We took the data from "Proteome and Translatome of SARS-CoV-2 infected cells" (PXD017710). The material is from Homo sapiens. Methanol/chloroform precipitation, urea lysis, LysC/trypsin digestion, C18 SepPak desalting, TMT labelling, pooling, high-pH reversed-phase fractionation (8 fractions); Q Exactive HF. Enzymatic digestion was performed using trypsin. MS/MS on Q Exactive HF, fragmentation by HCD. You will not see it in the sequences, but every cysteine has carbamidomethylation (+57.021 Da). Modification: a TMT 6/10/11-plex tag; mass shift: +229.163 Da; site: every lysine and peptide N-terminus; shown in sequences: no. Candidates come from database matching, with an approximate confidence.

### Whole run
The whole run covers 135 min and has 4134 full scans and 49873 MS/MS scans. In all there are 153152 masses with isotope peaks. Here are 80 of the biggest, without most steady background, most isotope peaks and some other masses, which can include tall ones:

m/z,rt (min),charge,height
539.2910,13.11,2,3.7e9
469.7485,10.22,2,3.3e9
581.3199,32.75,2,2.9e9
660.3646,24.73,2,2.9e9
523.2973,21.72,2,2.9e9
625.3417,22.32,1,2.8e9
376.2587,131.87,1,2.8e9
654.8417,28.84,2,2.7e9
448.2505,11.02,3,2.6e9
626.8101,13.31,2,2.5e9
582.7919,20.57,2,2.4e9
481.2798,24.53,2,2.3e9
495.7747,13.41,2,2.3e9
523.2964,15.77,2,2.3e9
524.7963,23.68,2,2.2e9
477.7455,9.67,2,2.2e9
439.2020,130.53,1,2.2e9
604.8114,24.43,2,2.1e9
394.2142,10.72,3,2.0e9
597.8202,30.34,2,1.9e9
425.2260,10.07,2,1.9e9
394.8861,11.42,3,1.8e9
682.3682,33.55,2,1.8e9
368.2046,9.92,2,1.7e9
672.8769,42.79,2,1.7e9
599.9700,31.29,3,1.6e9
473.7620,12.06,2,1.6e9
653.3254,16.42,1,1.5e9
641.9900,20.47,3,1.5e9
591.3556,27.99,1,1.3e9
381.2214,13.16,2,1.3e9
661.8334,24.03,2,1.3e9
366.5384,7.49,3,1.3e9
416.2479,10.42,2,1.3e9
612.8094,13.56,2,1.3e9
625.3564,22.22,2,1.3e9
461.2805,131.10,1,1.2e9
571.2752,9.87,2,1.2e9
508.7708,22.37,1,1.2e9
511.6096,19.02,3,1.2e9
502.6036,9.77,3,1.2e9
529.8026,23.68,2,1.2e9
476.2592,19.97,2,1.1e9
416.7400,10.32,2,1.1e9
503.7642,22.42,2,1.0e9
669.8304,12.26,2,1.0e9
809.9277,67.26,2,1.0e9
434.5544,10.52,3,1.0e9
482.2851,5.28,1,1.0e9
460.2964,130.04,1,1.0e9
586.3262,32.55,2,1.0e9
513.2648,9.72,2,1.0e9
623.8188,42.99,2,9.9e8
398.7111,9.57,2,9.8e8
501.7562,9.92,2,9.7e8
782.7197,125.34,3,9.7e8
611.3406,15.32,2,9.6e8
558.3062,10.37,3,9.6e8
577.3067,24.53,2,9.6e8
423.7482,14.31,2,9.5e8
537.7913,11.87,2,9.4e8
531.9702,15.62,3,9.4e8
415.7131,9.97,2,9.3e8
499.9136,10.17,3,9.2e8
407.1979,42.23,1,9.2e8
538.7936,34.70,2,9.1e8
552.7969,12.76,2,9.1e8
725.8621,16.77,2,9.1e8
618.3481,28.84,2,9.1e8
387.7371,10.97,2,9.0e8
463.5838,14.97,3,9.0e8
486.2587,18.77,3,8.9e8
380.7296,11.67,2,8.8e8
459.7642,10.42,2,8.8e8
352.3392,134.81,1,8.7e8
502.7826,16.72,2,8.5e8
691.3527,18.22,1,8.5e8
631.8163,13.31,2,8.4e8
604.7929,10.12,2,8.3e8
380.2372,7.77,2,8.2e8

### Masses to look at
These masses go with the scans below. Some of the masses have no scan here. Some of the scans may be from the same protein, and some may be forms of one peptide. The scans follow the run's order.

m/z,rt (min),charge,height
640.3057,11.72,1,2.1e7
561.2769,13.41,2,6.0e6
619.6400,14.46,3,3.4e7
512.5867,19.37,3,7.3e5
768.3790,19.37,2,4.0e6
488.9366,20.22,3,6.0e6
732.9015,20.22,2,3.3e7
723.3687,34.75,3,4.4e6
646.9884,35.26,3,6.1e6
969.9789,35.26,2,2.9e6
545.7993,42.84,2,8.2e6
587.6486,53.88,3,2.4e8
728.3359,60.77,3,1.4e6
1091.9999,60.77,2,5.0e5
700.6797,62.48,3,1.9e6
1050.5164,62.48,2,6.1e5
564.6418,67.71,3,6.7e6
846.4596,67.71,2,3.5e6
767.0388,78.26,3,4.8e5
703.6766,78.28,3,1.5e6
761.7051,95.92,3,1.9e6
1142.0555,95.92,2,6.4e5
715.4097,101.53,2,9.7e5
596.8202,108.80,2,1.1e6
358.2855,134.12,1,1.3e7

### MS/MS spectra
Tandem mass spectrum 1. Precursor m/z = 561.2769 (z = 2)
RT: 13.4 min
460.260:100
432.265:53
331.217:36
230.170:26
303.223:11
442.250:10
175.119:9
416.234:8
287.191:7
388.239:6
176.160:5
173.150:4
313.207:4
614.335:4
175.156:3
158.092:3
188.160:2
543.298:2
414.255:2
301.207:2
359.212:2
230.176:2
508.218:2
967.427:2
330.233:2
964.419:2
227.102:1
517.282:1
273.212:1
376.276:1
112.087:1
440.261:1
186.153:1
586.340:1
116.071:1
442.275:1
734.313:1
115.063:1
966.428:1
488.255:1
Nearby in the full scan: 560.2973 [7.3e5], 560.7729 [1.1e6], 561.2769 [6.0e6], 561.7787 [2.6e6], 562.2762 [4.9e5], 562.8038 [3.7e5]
Peak labels: imm R-NH3 (112.087); y1-NH3 (158.092); y1 (175.119); cleaved tag (230.170); a1 (273.212); b1 (301.207); b2 (388.239); y4 (508.218); a4 (586.340); b4 (614.335); y6 (734.313)
Best hit: ASPEMSDR
Match probability: 0.90
Protein: ELKS/Rab6-interacting/CAST family member 1 (ERC1, Q8IUD2)

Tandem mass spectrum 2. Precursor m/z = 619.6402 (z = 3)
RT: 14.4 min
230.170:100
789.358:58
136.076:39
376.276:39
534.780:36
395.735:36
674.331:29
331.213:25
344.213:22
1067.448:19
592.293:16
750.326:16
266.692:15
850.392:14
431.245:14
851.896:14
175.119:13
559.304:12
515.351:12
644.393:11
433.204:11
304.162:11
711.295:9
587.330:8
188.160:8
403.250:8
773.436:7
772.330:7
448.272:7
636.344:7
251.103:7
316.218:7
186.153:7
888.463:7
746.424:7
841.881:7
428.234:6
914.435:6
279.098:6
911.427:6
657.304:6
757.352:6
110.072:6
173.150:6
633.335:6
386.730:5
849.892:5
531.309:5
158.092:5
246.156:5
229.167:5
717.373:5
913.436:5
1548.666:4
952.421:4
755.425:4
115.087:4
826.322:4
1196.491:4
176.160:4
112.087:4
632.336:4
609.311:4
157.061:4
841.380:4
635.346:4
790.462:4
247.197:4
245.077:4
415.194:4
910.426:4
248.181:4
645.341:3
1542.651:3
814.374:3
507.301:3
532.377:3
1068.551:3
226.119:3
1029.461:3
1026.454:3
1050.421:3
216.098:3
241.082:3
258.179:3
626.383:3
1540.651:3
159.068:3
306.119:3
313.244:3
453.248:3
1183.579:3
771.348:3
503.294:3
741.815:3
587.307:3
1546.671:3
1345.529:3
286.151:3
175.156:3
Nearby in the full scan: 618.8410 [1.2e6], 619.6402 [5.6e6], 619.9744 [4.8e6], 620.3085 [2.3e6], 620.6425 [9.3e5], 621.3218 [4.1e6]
Peak labels: imm R-NH3 (112.087); imm Y (136.076); int(SQ) (216.098); cleaved tag (230.170); int(DE) (245.077); int(DY-CO) (251.103); y2-NH3++ (258.179); y2++ (266.692); int(DY) (279.098); int(ER) (286.151); a1 (316.218); y3++ (331.213); b1 (344.213); y1 (376.276); y4-H2O++ (386.730); y4++ (395.735); a2 (403.250); int(EER) (415.194); b2 (431.245); y5++ (453.248); y2-NH3 (515.351); a3 (531.309); y2 (532.377); y6++ (534.780); b3 (559.304); y7++ (592.293); y3-NH3 (644.393); b4-NH3 (657.304); b4 (674.331); y10++ (757.352); b5-H2O (771.348); b5-NH3 (772.330); y4-NH3 (773.436); b5 (789.358); y4 (790.462); y5-NH3 (888.463); b6 (952.421); b7-NH3 (1050.421); b7 (1067.448); y6 (1068.551); y7 (1183.579); b8 (1196.491)
Best hit: NSQDDYDEERK
Match probability: 0.99
Protein: Signal recognition particle subunit SRP72 (SRP72, O76094)

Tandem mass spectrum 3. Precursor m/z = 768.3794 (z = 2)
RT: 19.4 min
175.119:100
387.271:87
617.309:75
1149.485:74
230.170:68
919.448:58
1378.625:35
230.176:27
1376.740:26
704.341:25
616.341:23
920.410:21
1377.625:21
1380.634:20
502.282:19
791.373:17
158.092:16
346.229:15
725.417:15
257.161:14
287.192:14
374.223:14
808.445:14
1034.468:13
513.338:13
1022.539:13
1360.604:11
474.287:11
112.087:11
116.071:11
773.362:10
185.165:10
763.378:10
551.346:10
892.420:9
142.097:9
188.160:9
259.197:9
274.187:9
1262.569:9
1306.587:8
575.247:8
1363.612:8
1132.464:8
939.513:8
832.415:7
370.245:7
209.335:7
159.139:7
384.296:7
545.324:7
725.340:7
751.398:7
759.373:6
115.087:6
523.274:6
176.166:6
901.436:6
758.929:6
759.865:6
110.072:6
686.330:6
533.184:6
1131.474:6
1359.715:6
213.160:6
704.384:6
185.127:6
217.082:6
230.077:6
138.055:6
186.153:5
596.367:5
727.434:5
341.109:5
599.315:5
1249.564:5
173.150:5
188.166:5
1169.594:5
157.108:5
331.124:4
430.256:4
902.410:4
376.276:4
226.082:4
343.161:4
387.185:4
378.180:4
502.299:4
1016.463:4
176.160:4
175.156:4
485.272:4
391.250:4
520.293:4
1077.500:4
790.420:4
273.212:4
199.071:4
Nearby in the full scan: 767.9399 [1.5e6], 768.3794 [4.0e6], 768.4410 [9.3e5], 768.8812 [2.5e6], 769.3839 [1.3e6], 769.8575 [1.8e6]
Peak labels: imm R-NH3 (112.087); y1-H2O (157.108); y1-NH3 (158.092); y1 (175.119); int(LV-CO) (185.165); int(SE-H2O) (199.071); int(LV) (213.160); int(SE) (217.082); int(ND) (230.077); cleaved tag (230.170); y2-NH3 (257.161); a1 (259.197); y2 (274.187); b1 (287.192); int(SQD) (331.124); int(NDL) (343.161); a2 (346.229); y3-NH3 (370.245); b2 (374.223); y3 (387.271); a3 (474.287); y4-NH3 (485.272); b3 (502.282); y4 (502.299); y5-NH3 (599.315); y5 (616.341); b4 (617.309); b5-H2O (686.330); b5 (704.341); p-H2O++ (759.373); p-NH3++ (759.865); a6 (763.378); b6-H2O (773.362); b6 (791.373); y7 (832.415); a7 (892.420); y8-H2O (901.436); b7-H2O (902.410); y8 (919.448); b7 (920.410); b9-H2O (1131.474); b9-NH3 (1132.464); b9 (1149.485); y11 (1249.564); b10 (1262.569)
Best hit: GSQDSSENDLVR
Match probability: 0.99
Protein: Villin-like protein (VILL, O15195)

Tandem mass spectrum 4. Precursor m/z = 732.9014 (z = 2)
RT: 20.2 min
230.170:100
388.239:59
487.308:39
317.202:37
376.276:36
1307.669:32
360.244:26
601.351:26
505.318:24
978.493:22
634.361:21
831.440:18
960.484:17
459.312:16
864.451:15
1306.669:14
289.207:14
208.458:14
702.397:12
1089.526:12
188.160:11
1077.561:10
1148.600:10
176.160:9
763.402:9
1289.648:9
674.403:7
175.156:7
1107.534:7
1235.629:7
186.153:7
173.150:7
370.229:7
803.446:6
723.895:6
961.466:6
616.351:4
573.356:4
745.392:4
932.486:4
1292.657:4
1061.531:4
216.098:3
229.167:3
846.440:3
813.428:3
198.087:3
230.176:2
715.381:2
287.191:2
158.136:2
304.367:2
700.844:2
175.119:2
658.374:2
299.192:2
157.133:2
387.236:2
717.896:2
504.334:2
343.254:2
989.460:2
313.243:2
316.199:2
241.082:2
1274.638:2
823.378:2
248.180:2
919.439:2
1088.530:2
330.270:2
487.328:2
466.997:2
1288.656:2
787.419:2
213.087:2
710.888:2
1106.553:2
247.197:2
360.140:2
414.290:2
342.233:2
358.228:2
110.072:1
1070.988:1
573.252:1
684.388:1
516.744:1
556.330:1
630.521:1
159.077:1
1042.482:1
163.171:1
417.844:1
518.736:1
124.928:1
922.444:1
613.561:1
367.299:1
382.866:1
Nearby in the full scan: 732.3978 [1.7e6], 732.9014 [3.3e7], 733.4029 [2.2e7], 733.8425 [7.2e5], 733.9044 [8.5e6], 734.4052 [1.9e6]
Peak labels: int(NT-H2O) (198.087); int(NT) (216.098); cleaved tag (230.170); a1 (289.207); b1 (317.202); int(TEE) (360.140); a2 (360.244); b2-H2O (370.229); y1 (376.276); b2 (388.239); a3 (459.312); b3 (487.308); y2 (505.318); a4 (573.356); b4 (601.351); y3-H2O (616.351); y3 (634.361); a5 (674.403); b5-H2O (684.388); b5 (702.397); p-H2O++ (723.895); y4-H2O (745.392); y4 (763.402); a6 (803.446); b6-H2O (813.428); b6 (831.440); y5-H2O (846.440); y5 (864.451); a7 (932.486); b7 (960.484); y6-NH3 (961.466); y6 (978.493); a8 (1061.531); y7 (1077.561); b8 (1089.526); y8 (1148.600)
Best hit: SAVNTEEEK
Match probability: 0.99
Protein: Alpha-mannosidase 2 (MAN2A1, Q16706)

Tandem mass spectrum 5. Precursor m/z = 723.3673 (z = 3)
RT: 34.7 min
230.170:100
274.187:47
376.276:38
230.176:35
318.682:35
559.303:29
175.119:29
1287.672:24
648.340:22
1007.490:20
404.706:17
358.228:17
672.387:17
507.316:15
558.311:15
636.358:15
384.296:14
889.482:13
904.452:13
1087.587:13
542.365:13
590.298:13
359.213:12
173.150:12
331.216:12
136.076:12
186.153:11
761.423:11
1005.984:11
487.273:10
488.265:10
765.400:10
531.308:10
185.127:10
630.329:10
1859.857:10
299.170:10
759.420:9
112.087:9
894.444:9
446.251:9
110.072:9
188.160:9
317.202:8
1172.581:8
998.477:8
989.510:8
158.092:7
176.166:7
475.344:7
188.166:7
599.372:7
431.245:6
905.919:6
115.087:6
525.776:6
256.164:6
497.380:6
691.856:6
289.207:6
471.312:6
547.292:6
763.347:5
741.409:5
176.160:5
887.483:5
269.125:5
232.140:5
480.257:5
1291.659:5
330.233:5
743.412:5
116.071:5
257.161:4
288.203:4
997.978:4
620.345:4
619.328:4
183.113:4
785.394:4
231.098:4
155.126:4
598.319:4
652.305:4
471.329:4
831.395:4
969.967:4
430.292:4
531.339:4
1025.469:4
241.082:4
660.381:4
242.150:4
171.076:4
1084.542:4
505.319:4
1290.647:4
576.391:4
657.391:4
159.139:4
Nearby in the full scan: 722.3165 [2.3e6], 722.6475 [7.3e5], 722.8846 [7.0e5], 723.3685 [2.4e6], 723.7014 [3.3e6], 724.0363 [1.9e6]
Peak labels: imm R-NH3 (112.087); cleaved tag (230.170); int(GAL) (242.150); a1 (289.207); b1 (317.202); y3++ (318.682); y1 (376.276); b2 (431.245); b3 (488.265); y2 (507.316); y6++ (525.776); a4 (531.308); b4 (559.303); y7++ (590.298); y3-NH3 (619.328); y3 (636.358); b5 (672.387); b6-H2O (741.409); b6 (759.420); y4 (765.400); b13++ (831.395); y5 (894.444); b8 (989.510); p++ (1084.542)
Best hit: SNGALSTEEREEEMK
Match probability: 0.99
Protein: ELKS/Rab6-interacting/CAST family member 1 (ERC1, Q8IUD2)

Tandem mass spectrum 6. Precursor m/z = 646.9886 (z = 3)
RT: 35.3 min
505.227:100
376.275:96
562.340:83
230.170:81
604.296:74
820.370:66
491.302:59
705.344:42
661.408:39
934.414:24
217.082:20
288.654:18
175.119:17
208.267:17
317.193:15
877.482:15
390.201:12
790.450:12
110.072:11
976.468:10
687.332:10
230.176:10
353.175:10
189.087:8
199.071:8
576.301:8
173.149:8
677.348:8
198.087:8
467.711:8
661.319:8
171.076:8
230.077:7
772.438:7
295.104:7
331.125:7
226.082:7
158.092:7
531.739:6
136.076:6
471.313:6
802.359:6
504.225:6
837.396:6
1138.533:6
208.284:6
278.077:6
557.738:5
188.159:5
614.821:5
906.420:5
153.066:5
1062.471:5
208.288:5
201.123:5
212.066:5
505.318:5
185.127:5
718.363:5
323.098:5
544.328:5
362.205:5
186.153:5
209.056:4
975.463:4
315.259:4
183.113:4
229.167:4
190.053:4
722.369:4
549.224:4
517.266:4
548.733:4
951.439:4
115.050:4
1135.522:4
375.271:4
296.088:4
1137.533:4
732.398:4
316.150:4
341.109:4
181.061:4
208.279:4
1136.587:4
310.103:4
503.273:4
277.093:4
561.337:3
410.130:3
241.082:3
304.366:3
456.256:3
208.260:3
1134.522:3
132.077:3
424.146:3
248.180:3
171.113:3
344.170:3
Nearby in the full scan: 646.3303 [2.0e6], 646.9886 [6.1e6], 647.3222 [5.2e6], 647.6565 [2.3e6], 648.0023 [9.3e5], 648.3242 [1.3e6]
Peak labels: int(VA) (171.113); int(VT-H2O) (183.113); int(TD-CO) (189.087); int(TD-H2O) (199.071); int(VT) (201.123); int(TD) (217.082); int(DN) (230.077); cleaved tag (230.170); int(DVT) (316.150); int(TDN) (331.125); a1 (362.205); y1 (376.275); b1 (390.201); y2 (491.302); y7++ (503.273); b2 (505.227); y3-H2O (544.328); y3 (562.340); a3 (576.301); b3 (604.296); y4 (661.408); a4 (677.348); b4-H2O (687.332); b4 (705.344); y5-H2O (772.438); y5 (790.450); b5-H2O (802.359); b5 (820.370); y6 (877.482); a6 (906.420); b6 (934.414); b7 (1062.471)
Best hit: CDVTDNQSEVADK
Match probability: 0.99
Protein: Nuclear pore complex protein Nup93 (NUP93, Q8N1F7)

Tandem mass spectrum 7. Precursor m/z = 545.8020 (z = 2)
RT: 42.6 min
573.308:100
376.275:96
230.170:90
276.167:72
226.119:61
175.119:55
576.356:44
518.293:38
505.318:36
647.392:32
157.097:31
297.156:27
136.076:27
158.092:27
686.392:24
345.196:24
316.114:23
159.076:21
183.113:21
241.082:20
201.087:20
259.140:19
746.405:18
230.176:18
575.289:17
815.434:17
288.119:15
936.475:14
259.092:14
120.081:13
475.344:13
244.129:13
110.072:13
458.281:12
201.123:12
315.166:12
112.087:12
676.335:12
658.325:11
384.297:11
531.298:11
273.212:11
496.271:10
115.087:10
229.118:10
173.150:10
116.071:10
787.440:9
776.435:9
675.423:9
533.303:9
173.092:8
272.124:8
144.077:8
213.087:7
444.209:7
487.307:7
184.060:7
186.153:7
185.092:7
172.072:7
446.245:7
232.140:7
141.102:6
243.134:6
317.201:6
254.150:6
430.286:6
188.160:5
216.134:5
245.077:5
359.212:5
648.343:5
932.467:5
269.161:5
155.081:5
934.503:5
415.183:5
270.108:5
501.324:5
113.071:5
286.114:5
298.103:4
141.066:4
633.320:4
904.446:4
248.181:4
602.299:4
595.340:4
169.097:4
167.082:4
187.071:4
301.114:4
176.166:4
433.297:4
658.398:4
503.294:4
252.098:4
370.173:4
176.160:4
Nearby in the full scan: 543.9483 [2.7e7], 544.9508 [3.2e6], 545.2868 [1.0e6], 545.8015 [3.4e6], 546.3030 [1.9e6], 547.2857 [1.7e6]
Peak labels: imm R-NH3 (112.087); y1-NH3 (158.092); y1 (175.119); cleaved tag (230.170); y2-NH3 (259.140); y2 (276.167); a1 (317.201); b1 (345.196); a2 (430.286); b2 (458.281); y4 (518.293); b3 (573.308); y5 (633.320); a4 (658.398); b4 (686.392); y6 (746.405); a5 (787.440); b5 (815.434)
Best hit: DLDLETR
Match probability: 0.99
Protein: Tonsoku-like protein (TONSL, Q96HA7)

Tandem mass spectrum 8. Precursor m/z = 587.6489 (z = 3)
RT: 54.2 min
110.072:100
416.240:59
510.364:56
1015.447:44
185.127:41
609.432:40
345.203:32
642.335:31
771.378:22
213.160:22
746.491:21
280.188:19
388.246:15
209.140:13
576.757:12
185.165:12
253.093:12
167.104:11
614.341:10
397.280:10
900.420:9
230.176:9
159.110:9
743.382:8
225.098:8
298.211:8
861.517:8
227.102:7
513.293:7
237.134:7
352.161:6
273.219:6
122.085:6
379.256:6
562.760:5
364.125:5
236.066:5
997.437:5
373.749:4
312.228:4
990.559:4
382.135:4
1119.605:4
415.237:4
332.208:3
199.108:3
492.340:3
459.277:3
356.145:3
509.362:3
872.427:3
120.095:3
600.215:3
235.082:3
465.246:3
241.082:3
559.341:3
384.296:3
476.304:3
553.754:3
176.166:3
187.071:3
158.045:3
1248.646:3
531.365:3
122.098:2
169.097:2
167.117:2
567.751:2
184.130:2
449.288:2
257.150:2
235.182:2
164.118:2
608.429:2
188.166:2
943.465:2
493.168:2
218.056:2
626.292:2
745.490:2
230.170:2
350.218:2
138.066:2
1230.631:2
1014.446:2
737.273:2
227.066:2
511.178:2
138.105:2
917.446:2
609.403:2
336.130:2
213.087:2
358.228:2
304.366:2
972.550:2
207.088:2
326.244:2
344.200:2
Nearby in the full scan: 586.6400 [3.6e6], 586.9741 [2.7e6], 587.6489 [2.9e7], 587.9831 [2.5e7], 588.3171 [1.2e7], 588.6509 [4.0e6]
Peak labels: -
Best hit: unidentified

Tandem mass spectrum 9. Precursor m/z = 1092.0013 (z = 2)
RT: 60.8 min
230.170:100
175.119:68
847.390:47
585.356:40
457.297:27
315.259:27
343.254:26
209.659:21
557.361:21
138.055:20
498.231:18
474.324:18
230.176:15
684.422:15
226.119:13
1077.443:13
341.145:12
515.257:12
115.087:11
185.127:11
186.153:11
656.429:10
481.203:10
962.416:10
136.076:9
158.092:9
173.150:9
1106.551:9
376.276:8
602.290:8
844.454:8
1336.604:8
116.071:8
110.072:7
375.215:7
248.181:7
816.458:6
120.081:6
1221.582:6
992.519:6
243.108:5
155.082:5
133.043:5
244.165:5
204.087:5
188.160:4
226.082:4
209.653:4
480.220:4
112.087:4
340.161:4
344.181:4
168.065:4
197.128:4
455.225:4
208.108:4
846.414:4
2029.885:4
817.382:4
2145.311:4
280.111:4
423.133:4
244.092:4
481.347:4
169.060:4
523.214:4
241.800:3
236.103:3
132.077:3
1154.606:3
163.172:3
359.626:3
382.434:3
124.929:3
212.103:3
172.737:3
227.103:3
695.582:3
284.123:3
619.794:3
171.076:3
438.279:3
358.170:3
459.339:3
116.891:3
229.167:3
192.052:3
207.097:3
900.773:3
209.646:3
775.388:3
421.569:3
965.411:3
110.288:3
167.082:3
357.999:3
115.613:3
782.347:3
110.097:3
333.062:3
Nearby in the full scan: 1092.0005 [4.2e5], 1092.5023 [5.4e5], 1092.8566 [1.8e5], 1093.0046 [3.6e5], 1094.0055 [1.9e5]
Peak labels: imm R-NH3 (112.087); imm F (120.081); imm C(cam) (133.043); y1-NH3 (158.092); y1 (175.119); int(PQ) (226.119); cleaved tag (230.170); int(NQ) (243.108); int(QD) (244.092); a1 (315.259); int(PQD) (341.145); b1 (343.254); int(CFD) (423.133); b2 (457.297); y4-NH3 (498.231); y4 (515.257); a3 (557.361); b3 (585.356); y5 (602.290); a4 (656.429); b4 (684.422); a5 (816.458); b5 (844.454); y8 (847.390); y9 (962.416); y10 (1077.443); b7 (1106.551); b8 (1221.582); b9 (1336.604)
Best hit: LNQVCFDDDGTSSPQDR
Match probability: 0.99
Protein: Nuclear pore complex protein Nup93 (NUP93, Q8N1F7)

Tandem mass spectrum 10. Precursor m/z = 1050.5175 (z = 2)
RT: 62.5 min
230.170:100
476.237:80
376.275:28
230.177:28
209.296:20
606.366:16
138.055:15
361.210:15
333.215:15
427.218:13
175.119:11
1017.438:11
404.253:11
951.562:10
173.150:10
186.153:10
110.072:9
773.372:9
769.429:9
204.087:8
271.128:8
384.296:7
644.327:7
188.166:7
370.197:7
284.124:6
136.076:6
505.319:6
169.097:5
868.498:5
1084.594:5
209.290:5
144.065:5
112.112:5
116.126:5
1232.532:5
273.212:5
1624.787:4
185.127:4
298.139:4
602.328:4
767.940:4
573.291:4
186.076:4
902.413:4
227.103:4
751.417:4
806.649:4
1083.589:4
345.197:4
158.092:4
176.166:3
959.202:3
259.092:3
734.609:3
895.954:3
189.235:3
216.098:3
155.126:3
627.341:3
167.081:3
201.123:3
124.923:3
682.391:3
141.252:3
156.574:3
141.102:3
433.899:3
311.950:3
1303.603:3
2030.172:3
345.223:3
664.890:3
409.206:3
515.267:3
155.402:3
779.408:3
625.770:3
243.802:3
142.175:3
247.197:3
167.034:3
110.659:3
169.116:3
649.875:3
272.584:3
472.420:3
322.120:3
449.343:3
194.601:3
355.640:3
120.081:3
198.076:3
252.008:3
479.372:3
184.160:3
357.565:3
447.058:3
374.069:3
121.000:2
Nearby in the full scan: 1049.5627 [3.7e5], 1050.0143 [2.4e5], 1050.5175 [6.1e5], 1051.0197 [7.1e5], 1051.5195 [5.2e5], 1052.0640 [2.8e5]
Peak labels: imm Y (136.076); cleaved tag (230.170); int(DPA) (284.124); int(PAE) (298.139); a1 (333.215); b1 (361.210); y1 (376.275); b2 (476.237); y2 (505.319); b3 (573.291); y3 (606.366); b4 (644.327); y4-H2O (751.417); y4 (769.429); b5 (773.372); y5 (868.498); b6 (902.413); b7 (1017.438); y7 (1083.589); b9 (1232.532); y12 (1624.787)
Best hit: MDPAEEDTNVYTEK
Match probability: 0.99
Protein: Syndecan-2 (SDC2, P34741)

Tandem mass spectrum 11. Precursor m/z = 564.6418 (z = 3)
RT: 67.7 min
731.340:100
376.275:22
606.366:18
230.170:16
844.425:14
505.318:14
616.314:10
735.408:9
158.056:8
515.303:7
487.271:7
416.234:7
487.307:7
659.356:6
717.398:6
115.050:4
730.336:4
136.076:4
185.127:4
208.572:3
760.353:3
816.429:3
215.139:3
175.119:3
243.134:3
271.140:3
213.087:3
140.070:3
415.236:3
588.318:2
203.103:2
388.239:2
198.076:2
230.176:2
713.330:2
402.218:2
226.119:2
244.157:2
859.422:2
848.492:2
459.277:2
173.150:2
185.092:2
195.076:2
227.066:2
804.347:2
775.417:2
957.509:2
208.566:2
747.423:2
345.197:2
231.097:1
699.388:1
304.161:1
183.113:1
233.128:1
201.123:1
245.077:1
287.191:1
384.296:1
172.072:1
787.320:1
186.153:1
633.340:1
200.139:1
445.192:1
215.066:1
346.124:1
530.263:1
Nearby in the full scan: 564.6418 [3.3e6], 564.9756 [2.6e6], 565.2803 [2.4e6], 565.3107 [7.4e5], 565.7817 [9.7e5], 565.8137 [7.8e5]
Peak labels: int(ET-CO) (203.103); int(ET-H2O) (213.087); int(LE-CO) (215.139); int(ED-H2O) (227.066); cleaved tag (230.170); int(ET) (231.097); int(LE) (243.134); y2-H2O++ (244.157); int(ED) (245.077); b1 (287.191); y1 (376.275); a2 (388.239); b2 (416.234); a3 (459.277); b3 (487.271); y2-H2O (487.307); y2 (505.318); a4 (588.318); y3 (606.366); b4 (616.314); b5-H2O (713.330); y4-H2O (717.398); b5 (731.340); y4 (735.408); a6 (816.429); b6 (844.425); y5 (848.492); b7 (957.509)
Best hit: GEAEDILETEK
Match probability: 0.99
Protein: Plasminogen receptor (KT) (PLGRKT, Q9HBL7)

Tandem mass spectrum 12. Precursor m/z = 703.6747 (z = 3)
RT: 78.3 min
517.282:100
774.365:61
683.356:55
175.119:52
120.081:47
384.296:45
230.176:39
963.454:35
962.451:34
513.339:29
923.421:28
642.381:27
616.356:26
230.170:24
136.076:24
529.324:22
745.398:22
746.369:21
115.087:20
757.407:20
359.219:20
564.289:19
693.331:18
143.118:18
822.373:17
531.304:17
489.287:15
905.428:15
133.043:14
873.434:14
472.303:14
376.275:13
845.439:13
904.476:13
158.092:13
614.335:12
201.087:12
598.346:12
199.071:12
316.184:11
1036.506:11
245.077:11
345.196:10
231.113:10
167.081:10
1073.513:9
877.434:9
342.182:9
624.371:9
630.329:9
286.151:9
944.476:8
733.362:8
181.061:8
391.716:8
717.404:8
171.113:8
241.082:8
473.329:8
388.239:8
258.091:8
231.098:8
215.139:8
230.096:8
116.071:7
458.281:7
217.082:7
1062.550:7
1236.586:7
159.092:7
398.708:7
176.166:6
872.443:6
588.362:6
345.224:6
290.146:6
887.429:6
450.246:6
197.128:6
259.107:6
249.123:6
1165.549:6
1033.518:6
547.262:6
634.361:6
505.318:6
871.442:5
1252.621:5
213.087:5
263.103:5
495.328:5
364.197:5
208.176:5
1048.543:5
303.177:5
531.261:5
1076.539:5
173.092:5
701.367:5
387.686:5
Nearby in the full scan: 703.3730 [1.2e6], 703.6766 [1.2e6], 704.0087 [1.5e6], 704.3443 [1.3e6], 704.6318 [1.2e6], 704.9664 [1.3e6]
Peak labels: imm F (120.081); imm C(cam) (133.043); y1-NH3 (158.092); y1 (175.119); cleaved tag (230.170); y2-NH3 (286.151); y2 (303.177); b2 (388.239); y3 (450.246); a3 (489.287); b3 (517.282); y4-NH3 (547.262); y4 (564.289); b4 (614.335); y5 (693.331); a5 (746.369); b5 (774.365); y6 (822.373); a6 (845.439); b6 (873.434); y7 (923.421); b7 (944.476); y8 (1036.506); b8 (1073.513); y9 (1165.549); y10 (1236.586)
Best hit: TGEPCVAELTEENFQR
Match probability: 0.99
Protein: ELKS/Rab6-interacting/CAST family member 1 (ERC1, Q8IUD2)

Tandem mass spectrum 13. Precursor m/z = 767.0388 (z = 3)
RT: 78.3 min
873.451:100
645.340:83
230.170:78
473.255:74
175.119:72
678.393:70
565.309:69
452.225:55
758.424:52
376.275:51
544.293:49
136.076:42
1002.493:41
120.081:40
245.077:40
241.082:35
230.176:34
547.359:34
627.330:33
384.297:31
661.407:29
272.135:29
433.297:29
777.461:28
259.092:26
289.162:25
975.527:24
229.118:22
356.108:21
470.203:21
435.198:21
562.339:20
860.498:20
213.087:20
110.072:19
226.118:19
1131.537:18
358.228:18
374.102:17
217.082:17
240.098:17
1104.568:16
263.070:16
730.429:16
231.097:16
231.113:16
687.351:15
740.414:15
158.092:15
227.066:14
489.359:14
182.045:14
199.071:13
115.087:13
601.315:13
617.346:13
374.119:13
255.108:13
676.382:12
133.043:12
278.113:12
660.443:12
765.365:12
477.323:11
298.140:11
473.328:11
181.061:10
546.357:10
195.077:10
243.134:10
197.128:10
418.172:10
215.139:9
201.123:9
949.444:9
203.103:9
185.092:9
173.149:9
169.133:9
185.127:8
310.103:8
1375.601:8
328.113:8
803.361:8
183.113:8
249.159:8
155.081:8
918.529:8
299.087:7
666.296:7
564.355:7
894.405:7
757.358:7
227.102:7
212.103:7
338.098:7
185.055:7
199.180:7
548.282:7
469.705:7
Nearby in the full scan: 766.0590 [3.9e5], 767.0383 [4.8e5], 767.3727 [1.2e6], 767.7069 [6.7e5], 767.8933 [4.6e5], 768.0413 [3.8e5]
Peak labels: imm Y (136.076); y1-NH3 (158.092); y1 (175.119); int(TL-H2O) (197.128); int(LD-CO) (201.123); int(TL) (215.139); int(DE-CO) (217.082); int(DE-H2O) (227.066); int(LD) (229.118); cleaved tag (230.170); int(EE-CO) (231.097); int(EE-H2O) (241.082); int(DE) (245.077); int(EE) (259.092); int(DM(ox)) (263.070); y2-NH3 (272.135); int(YN) (278.113); y2 (289.162); int(DEE-H2O) (356.108); b1 (358.228); int(DEE) (374.119); y3-NH3 (435.198); y3 (452.225); b2 (473.255); b3 (544.293); y4-NH3 (548.282); y4 (565.309); a4 (617.346); b4-H2O (627.330); b4 (645.340); y5 (678.393); a5 (730.429); b5-H2O (740.414); b5 (758.424); y6 (777.461); y7-CH4SO (860.498); b6 (873.451); y8-CH4SO (975.527); b7 (1002.493); y9-CH4SO (1104.568); b8 (1131.537); b10 (1375.601)
Best hit: QDATLDEEEDM(ox)VIIYNR
Match probability: 0.99
Protein: Heparan sulfate 2-O-sulfotransferase 1 (HS2ST1, Q7LGA3)

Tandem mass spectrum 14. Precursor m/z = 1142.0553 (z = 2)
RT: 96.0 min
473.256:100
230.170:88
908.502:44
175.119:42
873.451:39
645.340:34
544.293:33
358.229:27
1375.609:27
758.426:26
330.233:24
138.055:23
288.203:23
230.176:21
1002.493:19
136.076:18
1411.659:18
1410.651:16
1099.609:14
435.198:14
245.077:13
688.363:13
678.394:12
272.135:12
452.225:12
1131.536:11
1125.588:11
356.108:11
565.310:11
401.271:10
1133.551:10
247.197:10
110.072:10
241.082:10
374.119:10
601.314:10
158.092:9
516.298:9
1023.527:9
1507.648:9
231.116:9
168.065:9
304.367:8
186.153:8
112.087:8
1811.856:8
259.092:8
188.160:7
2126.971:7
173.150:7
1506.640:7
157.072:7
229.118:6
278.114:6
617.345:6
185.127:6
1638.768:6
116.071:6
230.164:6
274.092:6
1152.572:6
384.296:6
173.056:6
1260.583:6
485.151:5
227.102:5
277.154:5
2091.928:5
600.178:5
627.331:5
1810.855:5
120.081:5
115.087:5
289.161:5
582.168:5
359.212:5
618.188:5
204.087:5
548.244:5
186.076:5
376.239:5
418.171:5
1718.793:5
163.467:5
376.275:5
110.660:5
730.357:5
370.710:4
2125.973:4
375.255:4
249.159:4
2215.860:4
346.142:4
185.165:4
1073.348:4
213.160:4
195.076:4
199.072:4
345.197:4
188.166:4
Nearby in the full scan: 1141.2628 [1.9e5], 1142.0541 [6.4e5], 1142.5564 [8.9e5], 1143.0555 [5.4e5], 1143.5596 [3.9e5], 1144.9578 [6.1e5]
Relative to scan 13, the neutral mass is about 16.00 Da lighter. Shared peaks include that scan's b7, b8, b10, y1, y2, y3, y4 and y5.
Peak labels: imm R-NH3 (112.087); imm Y (136.076); y1-NH3 (158.092); y1 (175.119); int(VI-CO) (185.165); int(VI) (213.160); int(LD) (229.118); cleaved tag (230.170); int(MV) (231.116); int(EE-H2O) (241.082); int(DE) (245.077); int(IY-CO) (249.159); int(EE) (259.092); y2-NH3 (272.135); int(IY) (277.154); int(YN) (278.114); y2 (289.161); a1 (330.233); int(DMV) (346.142); int(DEE-H2O) (356.108); b1 (358.229); int(DEE) (374.119); y3-NH3 (435.198); y3 (452.225); b2 (473.256); a3 (516.298); b3 (544.293); y4 (565.310); a4 (617.345); b4-H2O (627.331); b4 (645.340); y5 (678.394); b5 (758.426); b6 (873.451); y7 (908.502); b7 (1002.493); y8 (1023.527); b8 (1131.536); p-NH3++ (1133.551); y9 (1152.572); b9 (1260.583); b10 (1375.609); y11 (1410.651); y11 13C (1411.659); b11 (1506.640); b11 13C (1507.648); y13 (1638.768); b13 (1718.793); y15 (1810.855); y15 13C (1811.856)
Best hit: QDATLDEEEDMVIIYNR
Match probability: 0.99
Protein: Heparan sulfate 2-O-sulfotransferase 1 (HS2ST1, Q7LGA3)

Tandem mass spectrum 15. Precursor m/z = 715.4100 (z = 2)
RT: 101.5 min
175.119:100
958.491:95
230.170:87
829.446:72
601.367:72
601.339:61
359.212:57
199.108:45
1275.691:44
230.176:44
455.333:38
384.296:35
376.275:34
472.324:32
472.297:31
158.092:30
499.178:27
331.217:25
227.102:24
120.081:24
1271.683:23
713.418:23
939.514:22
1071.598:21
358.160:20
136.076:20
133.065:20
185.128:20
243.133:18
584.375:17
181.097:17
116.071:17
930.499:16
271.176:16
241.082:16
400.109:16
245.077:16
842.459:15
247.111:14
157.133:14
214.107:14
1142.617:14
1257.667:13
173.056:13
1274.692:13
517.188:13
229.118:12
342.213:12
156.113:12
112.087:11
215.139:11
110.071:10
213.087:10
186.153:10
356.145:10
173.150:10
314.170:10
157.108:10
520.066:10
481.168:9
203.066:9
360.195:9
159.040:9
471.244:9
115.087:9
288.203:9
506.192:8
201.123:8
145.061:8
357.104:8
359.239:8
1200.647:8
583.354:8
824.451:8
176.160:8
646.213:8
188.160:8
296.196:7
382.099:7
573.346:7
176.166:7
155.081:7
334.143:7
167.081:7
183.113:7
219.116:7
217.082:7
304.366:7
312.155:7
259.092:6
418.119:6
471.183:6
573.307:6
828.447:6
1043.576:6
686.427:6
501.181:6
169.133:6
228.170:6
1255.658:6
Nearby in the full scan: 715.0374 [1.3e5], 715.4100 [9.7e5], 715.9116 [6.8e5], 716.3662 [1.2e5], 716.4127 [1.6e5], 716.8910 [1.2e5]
Peak labels: imm R-NH3 (112.087); y1-H2O (157.108); y1-NH3 (158.092); y1 (175.119); cleaved tag (230.170); y2-NH3 (271.176); y2 (288.203); int(ELA) (314.170); a1 (331.217); y3-NH3 (342.213); int(ELD) (358.160); b1 (359.212); y3 (359.239); int(LELD) (471.244); b2 (472.297); y4 (472.324); a3 (573.346); y5-H2O (583.354); b3 (601.339); y5 (601.367); b5 (829.446); a6 (930.499); b6 (958.491); b8 (1142.617)
Best hit: ELELDELALR
Match probability: 0.99
Protein: Serine-protein kinase ATM (ATM, Q13315)

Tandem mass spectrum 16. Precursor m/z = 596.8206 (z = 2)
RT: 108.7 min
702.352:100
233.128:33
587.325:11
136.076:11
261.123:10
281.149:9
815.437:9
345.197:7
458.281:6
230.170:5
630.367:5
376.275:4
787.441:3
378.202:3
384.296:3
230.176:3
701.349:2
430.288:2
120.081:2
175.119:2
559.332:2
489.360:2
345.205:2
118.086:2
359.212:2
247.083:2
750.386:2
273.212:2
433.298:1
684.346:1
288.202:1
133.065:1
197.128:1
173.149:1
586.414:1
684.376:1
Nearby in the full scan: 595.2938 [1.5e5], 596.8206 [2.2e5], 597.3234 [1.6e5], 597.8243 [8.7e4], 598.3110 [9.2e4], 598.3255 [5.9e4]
Peak labels: y1 (118.086); imm Y (136.076); cleaved tag (230.170); int(PY-CO) (233.128); int(PY) (261.123); y2 (281.149); b1 (345.197); y3 (378.202); a2 (430.288); b2 (458.281); a3 (559.332); b3 (587.325); b4-H2O (684.346); b4 (702.352); a5 (787.441); b5 (815.437)
Best hit: DIEDIPYV
Match probability: 0.99
Protein: Transcription elongation factor A protein-like 4 (TCEAL4, Q96EI5)

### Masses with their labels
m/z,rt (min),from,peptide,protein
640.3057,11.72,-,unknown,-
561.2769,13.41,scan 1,ASPEMSDR,ERC1
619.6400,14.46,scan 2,NSQDDYDEERK,SRP72
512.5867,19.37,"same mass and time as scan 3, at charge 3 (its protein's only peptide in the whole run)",GSQDSSENDLVR,VILL (rests on one peptide)
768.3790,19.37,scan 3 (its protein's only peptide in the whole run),GSQDSSENDLVR,VILL (rests on one peptide)
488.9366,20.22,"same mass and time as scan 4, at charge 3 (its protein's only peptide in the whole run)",SAVNTEEEK,MAN2A1 (rests on one peptide)
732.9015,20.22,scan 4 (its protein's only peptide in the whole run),SAVNTEEEK,MAN2A1 (rests on one peptide)
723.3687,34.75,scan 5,SNGALSTEEREEEMK,ERC1
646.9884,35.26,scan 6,CDVTDNQSEVADK,NUP93
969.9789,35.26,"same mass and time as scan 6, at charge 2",CDVTDNQSEVADK,NUP93
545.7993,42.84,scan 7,DLDLETR,TONSL
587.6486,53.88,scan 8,unknown,-
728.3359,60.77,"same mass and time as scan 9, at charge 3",LNQVCFDDDGTSSPQDR,NUP93
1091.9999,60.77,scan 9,LNQVCFDDDGTSSPQDR,NUP93
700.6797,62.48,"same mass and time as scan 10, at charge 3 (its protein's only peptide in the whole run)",MDPAEEDTNVYTEK,SDC2 (rests on one peptide)
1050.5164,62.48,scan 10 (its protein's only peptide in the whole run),MDPAEEDTNVYTEK,SDC2 (rests on one peptide)
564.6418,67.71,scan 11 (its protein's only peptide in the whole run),GEAEDILETEK,PLGRKT (rests on one peptide)
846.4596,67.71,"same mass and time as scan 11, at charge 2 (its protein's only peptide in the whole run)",GEAEDILETEK,PLGRKT (rests on one peptide)
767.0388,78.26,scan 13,QDATLDEEEDM(ox)VIIYNR,HS2ST1
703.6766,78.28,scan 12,TGEPCVAELTEENFQR,ERC1
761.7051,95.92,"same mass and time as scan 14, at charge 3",QDATLDEEEDMVIIYNR,HS2ST1
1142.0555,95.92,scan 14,QDATLDEEEDMVIIYNR,HS2ST1
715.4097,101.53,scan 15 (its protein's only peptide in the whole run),ELELDELALR,ATM (rests on one peptide)
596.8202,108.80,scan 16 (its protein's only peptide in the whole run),DIEDIPYV,TCEAL4 (rests on one peptide)
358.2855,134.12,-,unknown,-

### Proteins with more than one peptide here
- Scans 1, 5 and 12: 3 peptides of ELKS/Rab6-interacting/CAST family member 1 (ERC1, Q8IUD2). These scans cover residues 254-269, 410-424 and 729-736 of its 1116 residues.
- Scans 6 and 9: 2 peptides of Nuclear pore complex protein Nup93 (NUP93, Q8N1F7). These scans cover residues 397-409 and 418-434 of its 819 residues.